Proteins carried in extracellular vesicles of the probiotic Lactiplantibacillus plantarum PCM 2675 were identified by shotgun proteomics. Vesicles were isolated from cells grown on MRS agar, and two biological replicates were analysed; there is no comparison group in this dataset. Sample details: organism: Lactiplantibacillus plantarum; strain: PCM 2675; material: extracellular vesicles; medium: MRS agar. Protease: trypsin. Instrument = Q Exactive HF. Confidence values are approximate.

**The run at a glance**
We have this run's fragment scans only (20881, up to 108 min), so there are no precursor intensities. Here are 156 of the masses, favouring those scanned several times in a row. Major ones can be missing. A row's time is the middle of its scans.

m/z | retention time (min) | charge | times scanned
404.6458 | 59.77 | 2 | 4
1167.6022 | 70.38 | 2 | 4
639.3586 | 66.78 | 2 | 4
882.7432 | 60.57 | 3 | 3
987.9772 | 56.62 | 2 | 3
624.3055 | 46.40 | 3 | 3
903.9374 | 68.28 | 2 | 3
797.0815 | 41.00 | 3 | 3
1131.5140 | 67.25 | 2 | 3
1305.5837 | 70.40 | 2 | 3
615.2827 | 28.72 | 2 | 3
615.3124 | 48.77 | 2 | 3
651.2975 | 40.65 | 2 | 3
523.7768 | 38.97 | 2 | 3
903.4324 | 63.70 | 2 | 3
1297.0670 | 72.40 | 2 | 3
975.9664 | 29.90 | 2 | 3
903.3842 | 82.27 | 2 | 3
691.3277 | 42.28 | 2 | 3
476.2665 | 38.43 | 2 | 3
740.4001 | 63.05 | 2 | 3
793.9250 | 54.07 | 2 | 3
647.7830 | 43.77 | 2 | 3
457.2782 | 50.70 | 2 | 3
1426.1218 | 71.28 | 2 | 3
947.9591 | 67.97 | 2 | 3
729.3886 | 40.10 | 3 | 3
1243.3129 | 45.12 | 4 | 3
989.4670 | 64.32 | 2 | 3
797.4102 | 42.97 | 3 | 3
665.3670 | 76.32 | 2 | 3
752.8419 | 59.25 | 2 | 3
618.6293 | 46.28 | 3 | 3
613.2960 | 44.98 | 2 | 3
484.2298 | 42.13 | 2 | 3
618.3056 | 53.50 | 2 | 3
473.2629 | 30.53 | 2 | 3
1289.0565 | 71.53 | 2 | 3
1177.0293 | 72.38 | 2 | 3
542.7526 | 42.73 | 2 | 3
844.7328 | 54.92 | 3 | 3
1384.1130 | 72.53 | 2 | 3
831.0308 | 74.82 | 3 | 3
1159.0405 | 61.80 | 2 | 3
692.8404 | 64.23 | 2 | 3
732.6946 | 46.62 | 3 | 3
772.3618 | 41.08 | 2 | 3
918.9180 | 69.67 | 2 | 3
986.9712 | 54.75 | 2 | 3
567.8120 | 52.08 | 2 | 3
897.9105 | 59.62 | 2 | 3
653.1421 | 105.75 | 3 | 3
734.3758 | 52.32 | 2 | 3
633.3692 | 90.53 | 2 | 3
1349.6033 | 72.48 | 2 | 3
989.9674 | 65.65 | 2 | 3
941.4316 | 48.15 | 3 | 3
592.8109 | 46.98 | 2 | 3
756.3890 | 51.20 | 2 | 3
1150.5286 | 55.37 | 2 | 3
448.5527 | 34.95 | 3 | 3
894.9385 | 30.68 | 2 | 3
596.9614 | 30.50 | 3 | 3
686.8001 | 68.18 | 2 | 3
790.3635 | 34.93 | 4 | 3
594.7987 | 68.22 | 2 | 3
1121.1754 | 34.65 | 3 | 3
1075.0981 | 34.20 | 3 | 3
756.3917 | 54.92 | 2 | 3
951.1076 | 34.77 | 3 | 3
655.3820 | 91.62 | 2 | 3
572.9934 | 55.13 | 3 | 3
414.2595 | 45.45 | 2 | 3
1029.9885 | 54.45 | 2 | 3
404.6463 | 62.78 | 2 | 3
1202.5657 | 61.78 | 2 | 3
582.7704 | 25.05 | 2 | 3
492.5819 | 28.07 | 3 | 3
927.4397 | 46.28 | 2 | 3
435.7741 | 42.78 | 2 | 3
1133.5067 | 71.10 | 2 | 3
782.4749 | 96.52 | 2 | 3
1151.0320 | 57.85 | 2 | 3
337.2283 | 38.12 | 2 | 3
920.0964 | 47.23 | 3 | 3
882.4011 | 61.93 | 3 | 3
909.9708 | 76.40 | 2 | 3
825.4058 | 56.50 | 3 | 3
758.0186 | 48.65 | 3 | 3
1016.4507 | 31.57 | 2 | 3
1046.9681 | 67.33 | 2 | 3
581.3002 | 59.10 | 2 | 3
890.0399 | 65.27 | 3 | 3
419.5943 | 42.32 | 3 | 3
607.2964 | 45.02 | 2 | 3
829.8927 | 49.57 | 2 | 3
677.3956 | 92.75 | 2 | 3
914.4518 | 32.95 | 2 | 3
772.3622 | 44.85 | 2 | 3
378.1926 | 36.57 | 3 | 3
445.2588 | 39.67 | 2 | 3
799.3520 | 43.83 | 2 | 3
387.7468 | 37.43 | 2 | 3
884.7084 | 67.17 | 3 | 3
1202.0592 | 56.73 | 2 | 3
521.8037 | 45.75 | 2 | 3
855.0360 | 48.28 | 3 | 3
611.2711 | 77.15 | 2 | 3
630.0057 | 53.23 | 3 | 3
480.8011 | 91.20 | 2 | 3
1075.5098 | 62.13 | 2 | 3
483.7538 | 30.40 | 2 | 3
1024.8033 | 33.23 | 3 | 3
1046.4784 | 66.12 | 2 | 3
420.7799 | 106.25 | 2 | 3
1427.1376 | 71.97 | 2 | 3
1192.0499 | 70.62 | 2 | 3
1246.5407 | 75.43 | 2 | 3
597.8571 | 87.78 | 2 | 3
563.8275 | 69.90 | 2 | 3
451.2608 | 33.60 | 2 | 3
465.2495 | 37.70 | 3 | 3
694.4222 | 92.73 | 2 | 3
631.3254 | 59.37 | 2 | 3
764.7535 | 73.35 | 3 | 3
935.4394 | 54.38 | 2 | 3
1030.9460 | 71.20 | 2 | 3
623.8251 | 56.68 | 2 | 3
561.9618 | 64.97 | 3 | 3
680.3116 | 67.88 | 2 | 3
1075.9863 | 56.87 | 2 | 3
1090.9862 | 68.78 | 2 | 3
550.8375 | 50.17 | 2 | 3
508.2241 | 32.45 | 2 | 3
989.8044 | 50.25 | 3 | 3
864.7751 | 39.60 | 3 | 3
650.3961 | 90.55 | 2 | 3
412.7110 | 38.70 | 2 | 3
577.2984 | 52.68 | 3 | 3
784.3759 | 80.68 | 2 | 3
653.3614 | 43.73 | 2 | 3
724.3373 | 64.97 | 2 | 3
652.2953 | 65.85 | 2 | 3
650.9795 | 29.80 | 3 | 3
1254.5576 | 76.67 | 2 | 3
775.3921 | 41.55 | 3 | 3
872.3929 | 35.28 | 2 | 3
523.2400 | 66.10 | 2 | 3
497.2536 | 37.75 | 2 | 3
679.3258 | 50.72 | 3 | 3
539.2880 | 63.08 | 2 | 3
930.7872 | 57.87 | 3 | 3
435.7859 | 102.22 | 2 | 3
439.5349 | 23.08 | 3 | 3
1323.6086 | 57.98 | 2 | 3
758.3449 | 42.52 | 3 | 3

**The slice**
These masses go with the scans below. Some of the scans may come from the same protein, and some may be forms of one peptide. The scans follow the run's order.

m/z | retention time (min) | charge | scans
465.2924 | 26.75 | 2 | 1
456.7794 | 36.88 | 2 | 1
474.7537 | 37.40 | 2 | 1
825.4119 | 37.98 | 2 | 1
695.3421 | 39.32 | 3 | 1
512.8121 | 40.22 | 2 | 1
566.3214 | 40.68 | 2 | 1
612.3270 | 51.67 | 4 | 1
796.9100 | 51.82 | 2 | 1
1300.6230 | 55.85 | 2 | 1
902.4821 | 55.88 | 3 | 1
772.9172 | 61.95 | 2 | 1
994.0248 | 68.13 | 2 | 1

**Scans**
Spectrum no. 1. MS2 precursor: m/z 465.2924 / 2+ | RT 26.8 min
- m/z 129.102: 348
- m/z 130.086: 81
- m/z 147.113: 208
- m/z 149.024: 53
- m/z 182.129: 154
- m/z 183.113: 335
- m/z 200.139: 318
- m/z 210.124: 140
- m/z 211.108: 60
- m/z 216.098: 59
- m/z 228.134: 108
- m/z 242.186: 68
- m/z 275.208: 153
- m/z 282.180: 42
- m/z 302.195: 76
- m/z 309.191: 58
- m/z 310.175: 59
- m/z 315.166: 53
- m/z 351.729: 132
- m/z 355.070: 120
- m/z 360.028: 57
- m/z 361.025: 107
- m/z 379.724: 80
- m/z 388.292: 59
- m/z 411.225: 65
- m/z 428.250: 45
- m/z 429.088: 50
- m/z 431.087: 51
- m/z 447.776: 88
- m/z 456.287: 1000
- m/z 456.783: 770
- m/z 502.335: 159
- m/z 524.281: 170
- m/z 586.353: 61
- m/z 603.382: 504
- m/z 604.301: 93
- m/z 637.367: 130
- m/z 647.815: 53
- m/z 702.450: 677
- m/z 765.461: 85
Ranked matches:
1. QVVTNLKK, confident
Marked peaks: prec-H2O 2+ (456.287), prec-NH3 2+ (456.783), y6 (702.450), y5 (603.382), y1-H2O (129.102), a2 (200.139), y1 (147.113), b5-H2O (524.281), y4 (502.335), y2 (275.208), b2-H2O (210.124), y6 2+ (351.729), b6-H2O (637.367), b2 (228.134), b7-H2O (765.461), y1-NH3 (130.086), y5 2+ (302.195), internal LK (242.186), b4-NH3 (411.225), y5-NH3 (586.353), b2-NH3 (211.108), b3-NH3 (310.175), internal TN (216.098), y3 (388.292), b3-H2O (309.191), internal VTN (315.166), b4 (428.250)

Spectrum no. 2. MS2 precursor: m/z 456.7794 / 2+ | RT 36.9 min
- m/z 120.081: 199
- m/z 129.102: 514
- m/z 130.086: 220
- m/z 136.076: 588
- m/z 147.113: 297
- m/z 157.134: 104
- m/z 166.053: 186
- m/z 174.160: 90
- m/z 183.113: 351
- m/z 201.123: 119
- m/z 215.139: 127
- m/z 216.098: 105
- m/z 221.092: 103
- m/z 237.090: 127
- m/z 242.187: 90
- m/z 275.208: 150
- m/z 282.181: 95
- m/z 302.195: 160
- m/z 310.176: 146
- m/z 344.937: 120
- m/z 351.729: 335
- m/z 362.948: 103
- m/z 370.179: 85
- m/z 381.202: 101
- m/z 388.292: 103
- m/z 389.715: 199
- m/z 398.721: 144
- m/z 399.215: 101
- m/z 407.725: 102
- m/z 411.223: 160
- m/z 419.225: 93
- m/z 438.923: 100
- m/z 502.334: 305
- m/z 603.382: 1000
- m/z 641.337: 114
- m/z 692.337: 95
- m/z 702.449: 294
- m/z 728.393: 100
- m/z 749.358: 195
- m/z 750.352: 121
Relative to scan 1, this peptide measures about 17.03 Da lighter. Recurring here: that scan's y1, y2, y3, y4, y5, y5 2+, y6 and y6 2+. Shifted by that mass: that scan's b4 to 411.223.
Ranked matches:
1. [Gln->pyro-Glu]-QVVTNLKK, confident
Marked peaks: y5 (603.382), y1-H2O (129.102), a2 (183.113), y6 2+ (351.729), y4 (502.334), y1 (147.113), y6 (702.449), y1-NH3 (130.086), y5 2+ (302.195), b4 (411.223), y2 (275.208), b3 (310.176), internal VT (201.123), internal TN (216.098), y3 (388.292), a3 (282.181), internal LK (242.187)

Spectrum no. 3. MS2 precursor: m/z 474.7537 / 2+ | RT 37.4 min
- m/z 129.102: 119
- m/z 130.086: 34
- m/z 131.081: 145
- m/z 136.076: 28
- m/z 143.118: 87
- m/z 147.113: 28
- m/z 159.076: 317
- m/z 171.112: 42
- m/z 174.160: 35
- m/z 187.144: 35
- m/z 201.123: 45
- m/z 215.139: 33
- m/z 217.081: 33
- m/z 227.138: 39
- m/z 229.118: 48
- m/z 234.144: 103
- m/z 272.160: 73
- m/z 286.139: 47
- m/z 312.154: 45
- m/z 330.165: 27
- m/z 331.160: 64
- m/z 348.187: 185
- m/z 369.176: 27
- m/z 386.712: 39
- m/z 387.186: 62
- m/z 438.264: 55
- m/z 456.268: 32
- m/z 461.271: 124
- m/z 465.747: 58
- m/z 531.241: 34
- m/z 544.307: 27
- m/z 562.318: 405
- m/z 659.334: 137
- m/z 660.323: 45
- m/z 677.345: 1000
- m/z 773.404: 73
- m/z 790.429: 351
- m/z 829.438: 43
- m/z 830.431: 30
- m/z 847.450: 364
Ranked matches:
1. TGLDTLNSK, confident
Marked peaks: y6 (677.345), y5 (562.318), y8 (847.450), y7 (790.429), b2 (159.076), y3 (348.187), a2 (131.081), y6-H2O (659.334), y4 (461.271), y1-H2O (129.102), y2 (234.144), internal GL-CO (143.118), y7-NH3 (773.404), b3 (272.160), y3-NH3 (331.160), b4 (387.186), prec-H2O 2+ (465.747), internal LD (229.118), internal GLD (286.139), internal LD-CO (201.123), y6-NH3 (660.323), internal LDT-H2O (312.154), y8-H2O (829.438), internal GL (171.112), y7-H2O 2+ (386.712), internal TL-CO (187.144), y1-NH3 (130.086), internal TL (215.139), internal DT (217.081), y8-NH3 (830.431), y1 (147.113), b4-H2O (369.176), internal LDT (330.165), y5-H2O (544.307)

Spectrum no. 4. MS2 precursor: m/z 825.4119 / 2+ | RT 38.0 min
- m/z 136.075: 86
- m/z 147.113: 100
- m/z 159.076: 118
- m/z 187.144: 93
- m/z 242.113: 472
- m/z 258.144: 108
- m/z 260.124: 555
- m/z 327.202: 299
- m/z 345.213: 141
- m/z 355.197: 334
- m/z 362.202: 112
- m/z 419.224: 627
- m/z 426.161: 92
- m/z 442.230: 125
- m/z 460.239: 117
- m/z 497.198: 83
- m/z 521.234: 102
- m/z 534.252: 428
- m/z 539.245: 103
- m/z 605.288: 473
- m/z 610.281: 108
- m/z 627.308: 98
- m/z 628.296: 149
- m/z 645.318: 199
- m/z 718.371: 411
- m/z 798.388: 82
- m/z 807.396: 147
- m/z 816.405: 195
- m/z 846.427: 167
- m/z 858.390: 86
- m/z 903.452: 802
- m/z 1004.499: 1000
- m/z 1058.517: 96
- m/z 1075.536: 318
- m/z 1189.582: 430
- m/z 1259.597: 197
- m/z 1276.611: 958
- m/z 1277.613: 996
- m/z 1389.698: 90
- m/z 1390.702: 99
Ranked matches:
1. TGTISNATGQLADGSQK with an M+1 precursor, confident
Marked peaks: y10 (1004.499), y13 isotope (1277.613), y13 (1276.611), y9 (903.452), y4 (419.224), b3 (260.124), y6 (605.288), b3-H2O (242.113), y12 (1189.582), y5 (534.252), y7 (718.371), b4-H2O (355.197), y11 (1075.536), b7 (645.318), y8 (846.427), b7-NH3 (628.296), b5-H2O (442.230), b2 (159.076), b5 (460.239), y3 (362.202), y2-NH3 (258.144), y1 (147.113), y14 isotope (1390.702), b7-H2O (627.308), y11-NH3 (1058.517), y14 (1389.698)

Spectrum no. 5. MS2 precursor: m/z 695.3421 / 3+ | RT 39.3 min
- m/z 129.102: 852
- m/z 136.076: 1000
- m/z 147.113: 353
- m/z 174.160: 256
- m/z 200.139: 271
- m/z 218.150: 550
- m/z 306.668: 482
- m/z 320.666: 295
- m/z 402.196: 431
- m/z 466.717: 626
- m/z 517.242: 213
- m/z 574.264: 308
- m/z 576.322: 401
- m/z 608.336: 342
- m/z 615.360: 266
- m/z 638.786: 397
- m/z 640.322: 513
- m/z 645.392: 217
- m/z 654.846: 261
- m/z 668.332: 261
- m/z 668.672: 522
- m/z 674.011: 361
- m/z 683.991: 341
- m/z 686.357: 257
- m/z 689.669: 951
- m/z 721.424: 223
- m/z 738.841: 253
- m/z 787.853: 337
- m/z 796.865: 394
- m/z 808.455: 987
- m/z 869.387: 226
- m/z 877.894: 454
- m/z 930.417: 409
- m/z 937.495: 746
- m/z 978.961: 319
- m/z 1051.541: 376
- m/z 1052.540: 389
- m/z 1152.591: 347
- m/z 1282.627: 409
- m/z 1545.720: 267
Ranked matches:
1. KM[Oxidation]NLHYETNESLNYIAK, confident
Marked peaks: immonium Y (136.076), y7 (808.455), prec-NH3 3+ (689.669), y1-H2O (129.102), y8 (937.495), b7 2+ (466.717), y2 (218.150), b5 (640.322), b6 2+ (402.196), b5-CH4SO (576.322), b10 2+ (638.786), y9 isotope (1052.540), y9 (1051.541), prec-CH4SO 3+ (674.011), y1 (147.113), y10 (1152.591), y5 (608.336), b9 2+ (574.264), b5 2+ (320.666), y2-H2O (200.139), b12 2+ (738.841), y6 (721.424), b8 2+ (517.242)

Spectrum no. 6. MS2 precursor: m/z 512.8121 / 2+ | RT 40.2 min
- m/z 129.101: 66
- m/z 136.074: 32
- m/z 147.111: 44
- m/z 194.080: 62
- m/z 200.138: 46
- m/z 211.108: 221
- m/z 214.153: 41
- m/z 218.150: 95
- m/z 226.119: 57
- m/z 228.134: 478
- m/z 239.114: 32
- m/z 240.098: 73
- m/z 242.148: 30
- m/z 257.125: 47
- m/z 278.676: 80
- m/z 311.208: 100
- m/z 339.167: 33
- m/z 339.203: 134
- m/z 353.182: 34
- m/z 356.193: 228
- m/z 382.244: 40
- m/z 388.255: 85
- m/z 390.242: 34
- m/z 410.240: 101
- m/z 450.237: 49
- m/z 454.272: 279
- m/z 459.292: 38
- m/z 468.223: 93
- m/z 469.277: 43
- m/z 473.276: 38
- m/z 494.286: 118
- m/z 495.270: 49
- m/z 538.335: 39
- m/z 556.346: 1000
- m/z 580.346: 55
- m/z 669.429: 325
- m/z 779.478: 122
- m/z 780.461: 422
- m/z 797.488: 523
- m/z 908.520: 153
Ranked matches:
1. VQQLPAGIAK, confident
Marked peaks: y6 (556.346), y8 (797.488), b2 (228.134), y8-NH3 (780.461), y7 (669.429), b3 (356.193), b2-NH3 (211.108), y9-NH3 (908.520), internal QLP (339.203), internal QLPA (410.240), y2 (218.150), y4 (388.255), y6 2+ (278.676), y1-H2O (129.101), internal PAG (226.119), internal QQ (257.125), a2 (200.138), y1 (147.111), b4 (469.277), internal QL-CO (214.153), y5 (459.292), b3-NH3 (339.167), internal QL (242.148)

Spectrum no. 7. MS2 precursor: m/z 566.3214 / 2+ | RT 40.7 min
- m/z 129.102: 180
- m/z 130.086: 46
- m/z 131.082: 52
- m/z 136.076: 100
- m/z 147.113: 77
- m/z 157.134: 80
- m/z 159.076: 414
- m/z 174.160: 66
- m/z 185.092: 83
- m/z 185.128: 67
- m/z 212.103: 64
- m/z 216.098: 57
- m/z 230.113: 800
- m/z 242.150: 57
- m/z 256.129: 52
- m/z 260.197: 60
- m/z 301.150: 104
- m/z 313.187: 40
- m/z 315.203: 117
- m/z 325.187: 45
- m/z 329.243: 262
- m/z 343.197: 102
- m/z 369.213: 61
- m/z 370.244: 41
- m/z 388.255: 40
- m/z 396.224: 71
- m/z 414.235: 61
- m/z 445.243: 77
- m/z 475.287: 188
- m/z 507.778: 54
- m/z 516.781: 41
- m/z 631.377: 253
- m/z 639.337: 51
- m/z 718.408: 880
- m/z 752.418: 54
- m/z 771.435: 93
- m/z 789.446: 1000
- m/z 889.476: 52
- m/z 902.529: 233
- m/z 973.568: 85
Ranked matches:
1. TGALASGVSQLK, confident
Marked peaks: y8 (789.446), y7 (718.408), b3 (230.113), b2 (159.076), y6 (631.377), y9 (902.529), y4 (475.287), y1-H2O (129.102), a4 (315.203), b4 (343.197), y8-H2O (771.435), y10 (973.568), internal AL-CO (157.134), y1 (147.113), b5-H2O (396.224), internal AL (185.128), b3-H2O (212.103), b5 (414.235), y2 (260.197), internal QL (242.150), internal SQ (216.098), a2 (131.082), y1-NH3 (130.086), b4-H2O (325.187), y3-H2O (370.244), y3 (388.255), internal GALA (313.187)

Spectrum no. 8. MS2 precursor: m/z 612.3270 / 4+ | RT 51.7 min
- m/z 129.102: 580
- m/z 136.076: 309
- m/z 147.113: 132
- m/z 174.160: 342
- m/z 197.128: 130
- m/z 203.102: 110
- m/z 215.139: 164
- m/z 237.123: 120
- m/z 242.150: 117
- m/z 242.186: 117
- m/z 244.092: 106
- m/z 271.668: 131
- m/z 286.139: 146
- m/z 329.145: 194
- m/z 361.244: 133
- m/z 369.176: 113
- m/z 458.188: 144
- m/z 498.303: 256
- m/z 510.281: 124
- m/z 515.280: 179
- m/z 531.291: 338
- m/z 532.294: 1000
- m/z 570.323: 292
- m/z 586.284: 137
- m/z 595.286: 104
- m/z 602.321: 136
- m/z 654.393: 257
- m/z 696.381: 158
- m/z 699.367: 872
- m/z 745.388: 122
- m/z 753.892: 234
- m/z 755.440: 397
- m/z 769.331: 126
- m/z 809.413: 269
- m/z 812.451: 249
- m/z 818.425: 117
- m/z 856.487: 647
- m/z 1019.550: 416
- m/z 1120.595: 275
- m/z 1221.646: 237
Ranked matches:
1. LKDGGVELQDGLTTYTTGVHTLK, confident
Marked peaks: b7 (699.367), y8 (856.487), y1-H2O (129.102), y9 (1019.550), y7 (755.440), immonium Y (136.076), b6 (570.323), y10 (1120.595), y15-NH3 2+ (809.413), y6 (654.393), y4 (498.303), b8 (812.451), y11 (1221.646), y14 2+ (753.892), internal DGGV (329.145), internal LT (215.139), y13 2+ (696.381), internal GVE (286.139), y11-H2O 2+ (602.321), y3 (361.244), y1 (147.113), internal LT-H2O (197.128), y9 2+ (510.281), b2 (242.186), internal LQ (242.150), internal TT (203.102), internal QD (244.092)

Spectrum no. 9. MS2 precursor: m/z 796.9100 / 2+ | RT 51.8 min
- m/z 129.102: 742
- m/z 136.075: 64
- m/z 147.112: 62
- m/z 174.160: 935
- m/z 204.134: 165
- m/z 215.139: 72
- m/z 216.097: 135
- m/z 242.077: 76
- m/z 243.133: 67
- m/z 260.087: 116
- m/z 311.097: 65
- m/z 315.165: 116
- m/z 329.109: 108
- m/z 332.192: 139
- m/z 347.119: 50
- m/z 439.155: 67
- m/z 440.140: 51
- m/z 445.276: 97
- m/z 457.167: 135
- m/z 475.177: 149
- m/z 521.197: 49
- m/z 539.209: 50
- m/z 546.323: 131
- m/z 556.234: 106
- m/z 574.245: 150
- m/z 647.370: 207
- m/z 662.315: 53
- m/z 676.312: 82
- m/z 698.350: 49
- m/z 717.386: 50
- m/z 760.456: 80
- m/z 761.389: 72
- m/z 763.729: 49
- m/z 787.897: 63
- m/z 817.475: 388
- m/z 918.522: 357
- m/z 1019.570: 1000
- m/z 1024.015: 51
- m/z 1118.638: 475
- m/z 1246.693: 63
Ranked matches:
1. DGSSQVTTGLTTLQGK, confident
Marked peaks: y10 (1019.570), y1-H2O (129.102), y11 (1118.638), y8 (817.475), y9 (918.522), y6 (647.370), y2 (204.134), b6 (574.245), b5 (475.177), y3 (332.192), internal SQ (216.097), b5-H2O (457.167), y5 (546.323), b3 (260.087), y3-NH3 (315.165), b4-H2O (329.109), b6-H2O (556.234), y4 (445.276), y7 (760.456), b3-H2O (242.077), internal LT (215.139), prec-H2O 2+ (787.897), y12 (1246.693), y1 (147.112), b4 (347.119)

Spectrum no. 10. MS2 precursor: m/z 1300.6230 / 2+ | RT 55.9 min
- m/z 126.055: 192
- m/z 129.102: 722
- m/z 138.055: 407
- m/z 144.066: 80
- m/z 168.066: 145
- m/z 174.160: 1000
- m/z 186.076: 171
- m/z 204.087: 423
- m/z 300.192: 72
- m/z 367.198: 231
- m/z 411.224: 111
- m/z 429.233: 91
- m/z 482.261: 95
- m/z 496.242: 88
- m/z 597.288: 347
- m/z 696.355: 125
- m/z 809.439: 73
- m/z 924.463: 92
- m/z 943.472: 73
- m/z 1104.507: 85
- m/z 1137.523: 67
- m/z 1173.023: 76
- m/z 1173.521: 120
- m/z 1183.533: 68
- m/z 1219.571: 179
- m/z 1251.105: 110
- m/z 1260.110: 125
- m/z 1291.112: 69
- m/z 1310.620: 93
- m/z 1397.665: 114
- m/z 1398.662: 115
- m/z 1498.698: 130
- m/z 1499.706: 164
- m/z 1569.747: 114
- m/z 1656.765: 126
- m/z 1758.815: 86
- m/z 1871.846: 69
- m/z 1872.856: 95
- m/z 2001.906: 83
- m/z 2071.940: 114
Ranked matches:
1. VESLVAENTSATSNSNADLVTEYGK with an M+1 precursor, confident
Marked peaks: y1-H2O (129.102), y5 (597.288), y3 (367.198), y14 isotope (1499.706), y14 (1498.698), y16 (1656.765), y6 (696.355), y13 isotope (1398.662), y13 (1397.665), y15 (1569.747), y20 (2071.940), b4-H2O (411.224), y18 isotope (1872.856), y12 (1310.620), y8 (924.463), b4 (429.233), y4 (496.242), y7 (809.439), b9 (943.472), internal SLV (300.192), y18 (1871.846), prec-H2O 2+ (1291.112)

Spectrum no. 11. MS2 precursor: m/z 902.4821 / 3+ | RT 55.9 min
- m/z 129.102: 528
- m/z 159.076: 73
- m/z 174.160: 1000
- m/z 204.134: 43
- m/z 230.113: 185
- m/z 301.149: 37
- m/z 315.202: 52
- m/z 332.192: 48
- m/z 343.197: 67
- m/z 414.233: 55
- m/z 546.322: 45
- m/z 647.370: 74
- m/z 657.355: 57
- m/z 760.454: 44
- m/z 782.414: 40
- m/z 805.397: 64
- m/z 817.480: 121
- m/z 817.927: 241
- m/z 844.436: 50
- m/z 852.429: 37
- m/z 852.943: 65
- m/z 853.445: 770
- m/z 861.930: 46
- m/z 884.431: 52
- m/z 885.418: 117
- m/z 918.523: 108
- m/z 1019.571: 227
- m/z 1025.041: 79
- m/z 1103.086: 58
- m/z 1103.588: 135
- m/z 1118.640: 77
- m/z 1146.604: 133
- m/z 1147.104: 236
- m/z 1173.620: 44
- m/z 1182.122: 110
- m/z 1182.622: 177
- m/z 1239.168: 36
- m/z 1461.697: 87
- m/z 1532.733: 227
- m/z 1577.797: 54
Compared with scan 9, the neutral mass is about 1112.62 Da heavier. The peaks in common include that scan's y3, y5, y6, y7, y8, y9, y10 and y11.
Ranked matches:
1. TGALASGVSQLKDGSSQVTTGLTTLQGK, confident
Marked peaks: y1-H2O (129.102), y23 2+ isotope (1147.104), y10 (1019.571), b3 (230.113), y24 2+ isotope (1182.622), y22 2+ isotope (1103.588), y23 2+ (1146.604), y8 (817.480), y24 2+ (1182.122), y9 (918.523), y20 2+ (1025.041), y11 (1118.640), y6 (647.370), b2 (159.076), b4 (343.197), y22 2+ (1103.086), b8 (657.355), b5 (414.233), a4 (315.202), y3 (332.192), y5 (546.322), y7 (760.454), y2 (204.134), internal KDG (301.149)

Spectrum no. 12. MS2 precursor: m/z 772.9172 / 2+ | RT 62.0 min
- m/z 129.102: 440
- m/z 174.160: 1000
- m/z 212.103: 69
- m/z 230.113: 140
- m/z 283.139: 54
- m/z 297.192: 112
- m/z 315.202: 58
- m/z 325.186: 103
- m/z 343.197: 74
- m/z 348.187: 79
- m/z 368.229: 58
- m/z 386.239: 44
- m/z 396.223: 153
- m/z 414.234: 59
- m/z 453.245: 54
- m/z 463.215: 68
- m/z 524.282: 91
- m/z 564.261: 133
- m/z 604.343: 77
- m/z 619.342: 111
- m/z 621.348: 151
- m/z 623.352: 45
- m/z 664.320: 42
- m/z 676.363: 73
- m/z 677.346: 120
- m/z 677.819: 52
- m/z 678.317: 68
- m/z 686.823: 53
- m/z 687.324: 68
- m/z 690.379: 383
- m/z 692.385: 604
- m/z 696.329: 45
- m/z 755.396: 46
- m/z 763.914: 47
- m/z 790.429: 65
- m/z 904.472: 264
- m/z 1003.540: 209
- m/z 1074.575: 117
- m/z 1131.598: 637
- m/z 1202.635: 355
Ranked matches:
1. AGTLAGAVNLLTDGSGK, confident
Marked peaks: y12 (1131.598), y1-H2O (129.102), y13 (1202.635), y9 (904.472), y10 (1003.540), b5-H2O (396.223), b3 (230.113), y6 (564.261), y7 (677.346), y11 (1074.575), b4-H2O (325.186), b7-H2O (524.282), y4 (348.187), b4 (343.197), b3-H2O (212.103), y5 (463.215), y8 (790.429), b5 (414.234), a4 (315.202), b6-H2O (453.245), prec-H2O 2+ (763.914), b9 (755.396), b8-H2O (623.352), a5 (386.239)

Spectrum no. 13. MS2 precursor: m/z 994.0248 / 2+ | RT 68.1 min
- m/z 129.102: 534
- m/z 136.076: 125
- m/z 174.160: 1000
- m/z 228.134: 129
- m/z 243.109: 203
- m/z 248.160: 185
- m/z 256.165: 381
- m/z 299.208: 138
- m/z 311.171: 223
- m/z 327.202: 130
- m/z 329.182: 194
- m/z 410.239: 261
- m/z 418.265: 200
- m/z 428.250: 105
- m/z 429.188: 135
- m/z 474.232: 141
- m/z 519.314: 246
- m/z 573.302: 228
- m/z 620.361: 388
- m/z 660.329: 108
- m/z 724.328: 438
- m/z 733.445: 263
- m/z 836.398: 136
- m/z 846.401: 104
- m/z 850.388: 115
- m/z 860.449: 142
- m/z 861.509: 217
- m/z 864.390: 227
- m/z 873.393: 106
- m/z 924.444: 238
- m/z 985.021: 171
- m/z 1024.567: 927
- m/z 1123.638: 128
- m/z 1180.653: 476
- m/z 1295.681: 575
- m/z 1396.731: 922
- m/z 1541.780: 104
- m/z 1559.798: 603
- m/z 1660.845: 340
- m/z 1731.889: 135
Ranked matches:
1. VGVATYTDGVYQLTTGLTK, confident
Marked peaks: y9 (1024.567), y13 (1396.731), y14 (1559.798), y12 (1295.681), a2 (129.102), y11 (1180.653), y6 (620.361), b3 (256.165), y15 (1660.845), y7 (733.445), b5-H2O (410.239), y5 (519.314), b6-H2O (573.302), y8 (861.509), y4 (418.265), internal GVAT (329.182), y2 (248.160), prec-H2O 2+ (985.021), a4 (299.208), y16 (1731.889), b4 (327.202), internal GVA (228.134), y10 (1123.638), immonium Y (136.076), b5 (428.250), b9-H2O (846.401), y14-H2O (1541.780)

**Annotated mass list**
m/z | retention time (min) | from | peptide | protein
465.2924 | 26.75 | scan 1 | QVVTNLKK | YhgE/Pip family protein (A0AAX1KB17)
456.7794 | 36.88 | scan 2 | [Gln->pyro-Glu]-QVVTNLKK | YhgE/Pip family protein (A0AAX1KB17)
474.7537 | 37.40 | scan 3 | TGLDTLNSK | YhgE/Pip family protein (A0AAX1KB17)
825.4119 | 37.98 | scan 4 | TGTISNATGQLADGSQK with an M+1 precursor | YhgE/Pip family protein (A0AAX1KB17)
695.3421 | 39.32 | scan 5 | KM[Oxidation]NLHYETNESLNYIAK | YhgE/Pip family protein (A0AAX1KB17)
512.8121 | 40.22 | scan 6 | VQQLPAGIAK | a variant or close relative of YhgE/Pip family protein (A0AAX1KB17)
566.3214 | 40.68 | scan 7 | TGALASGVSQLK | YhgE/Pip family protein (A0AAX1KB17)
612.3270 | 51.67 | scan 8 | LKDGGVELQDGLTTYTTGVHTLK | YhgE/Pip family protein (A0AAX1KB17)
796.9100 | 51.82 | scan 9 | DGSSQVTTGLTTLQGK | YhgE/Pip family protein (A0AAX1KB17)
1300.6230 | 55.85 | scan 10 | VESLVAENTSATSNSNADLVTEYGK with an M+1 precursor | a variant or close relative of YhgE/Pip family protein (A0AAX1KB17)
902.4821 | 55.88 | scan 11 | TGALASGVSQLKDGSSQVTTGLTTLQGK | YhgE/Pip family protein (A0AAX1KB17)
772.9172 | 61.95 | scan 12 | AGTLAGAVNLLTDGSGK | YhgE/Pip family protein (A0AAX1KB17)
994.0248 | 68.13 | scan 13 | VGVATYTDGVYQLTTGLTK | YhgE/Pip family protein (A0AAX1KB17)

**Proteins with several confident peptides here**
- Scans 1, 2, 3, 4, 5, 6, 7, 8, 9, 10, 11, 12 and 13: 12 peptides of YhgE/Pip family protein (JH395_03215, A0AAX1KB17, Lactiplantibacillus plantarum) or of its close relatives.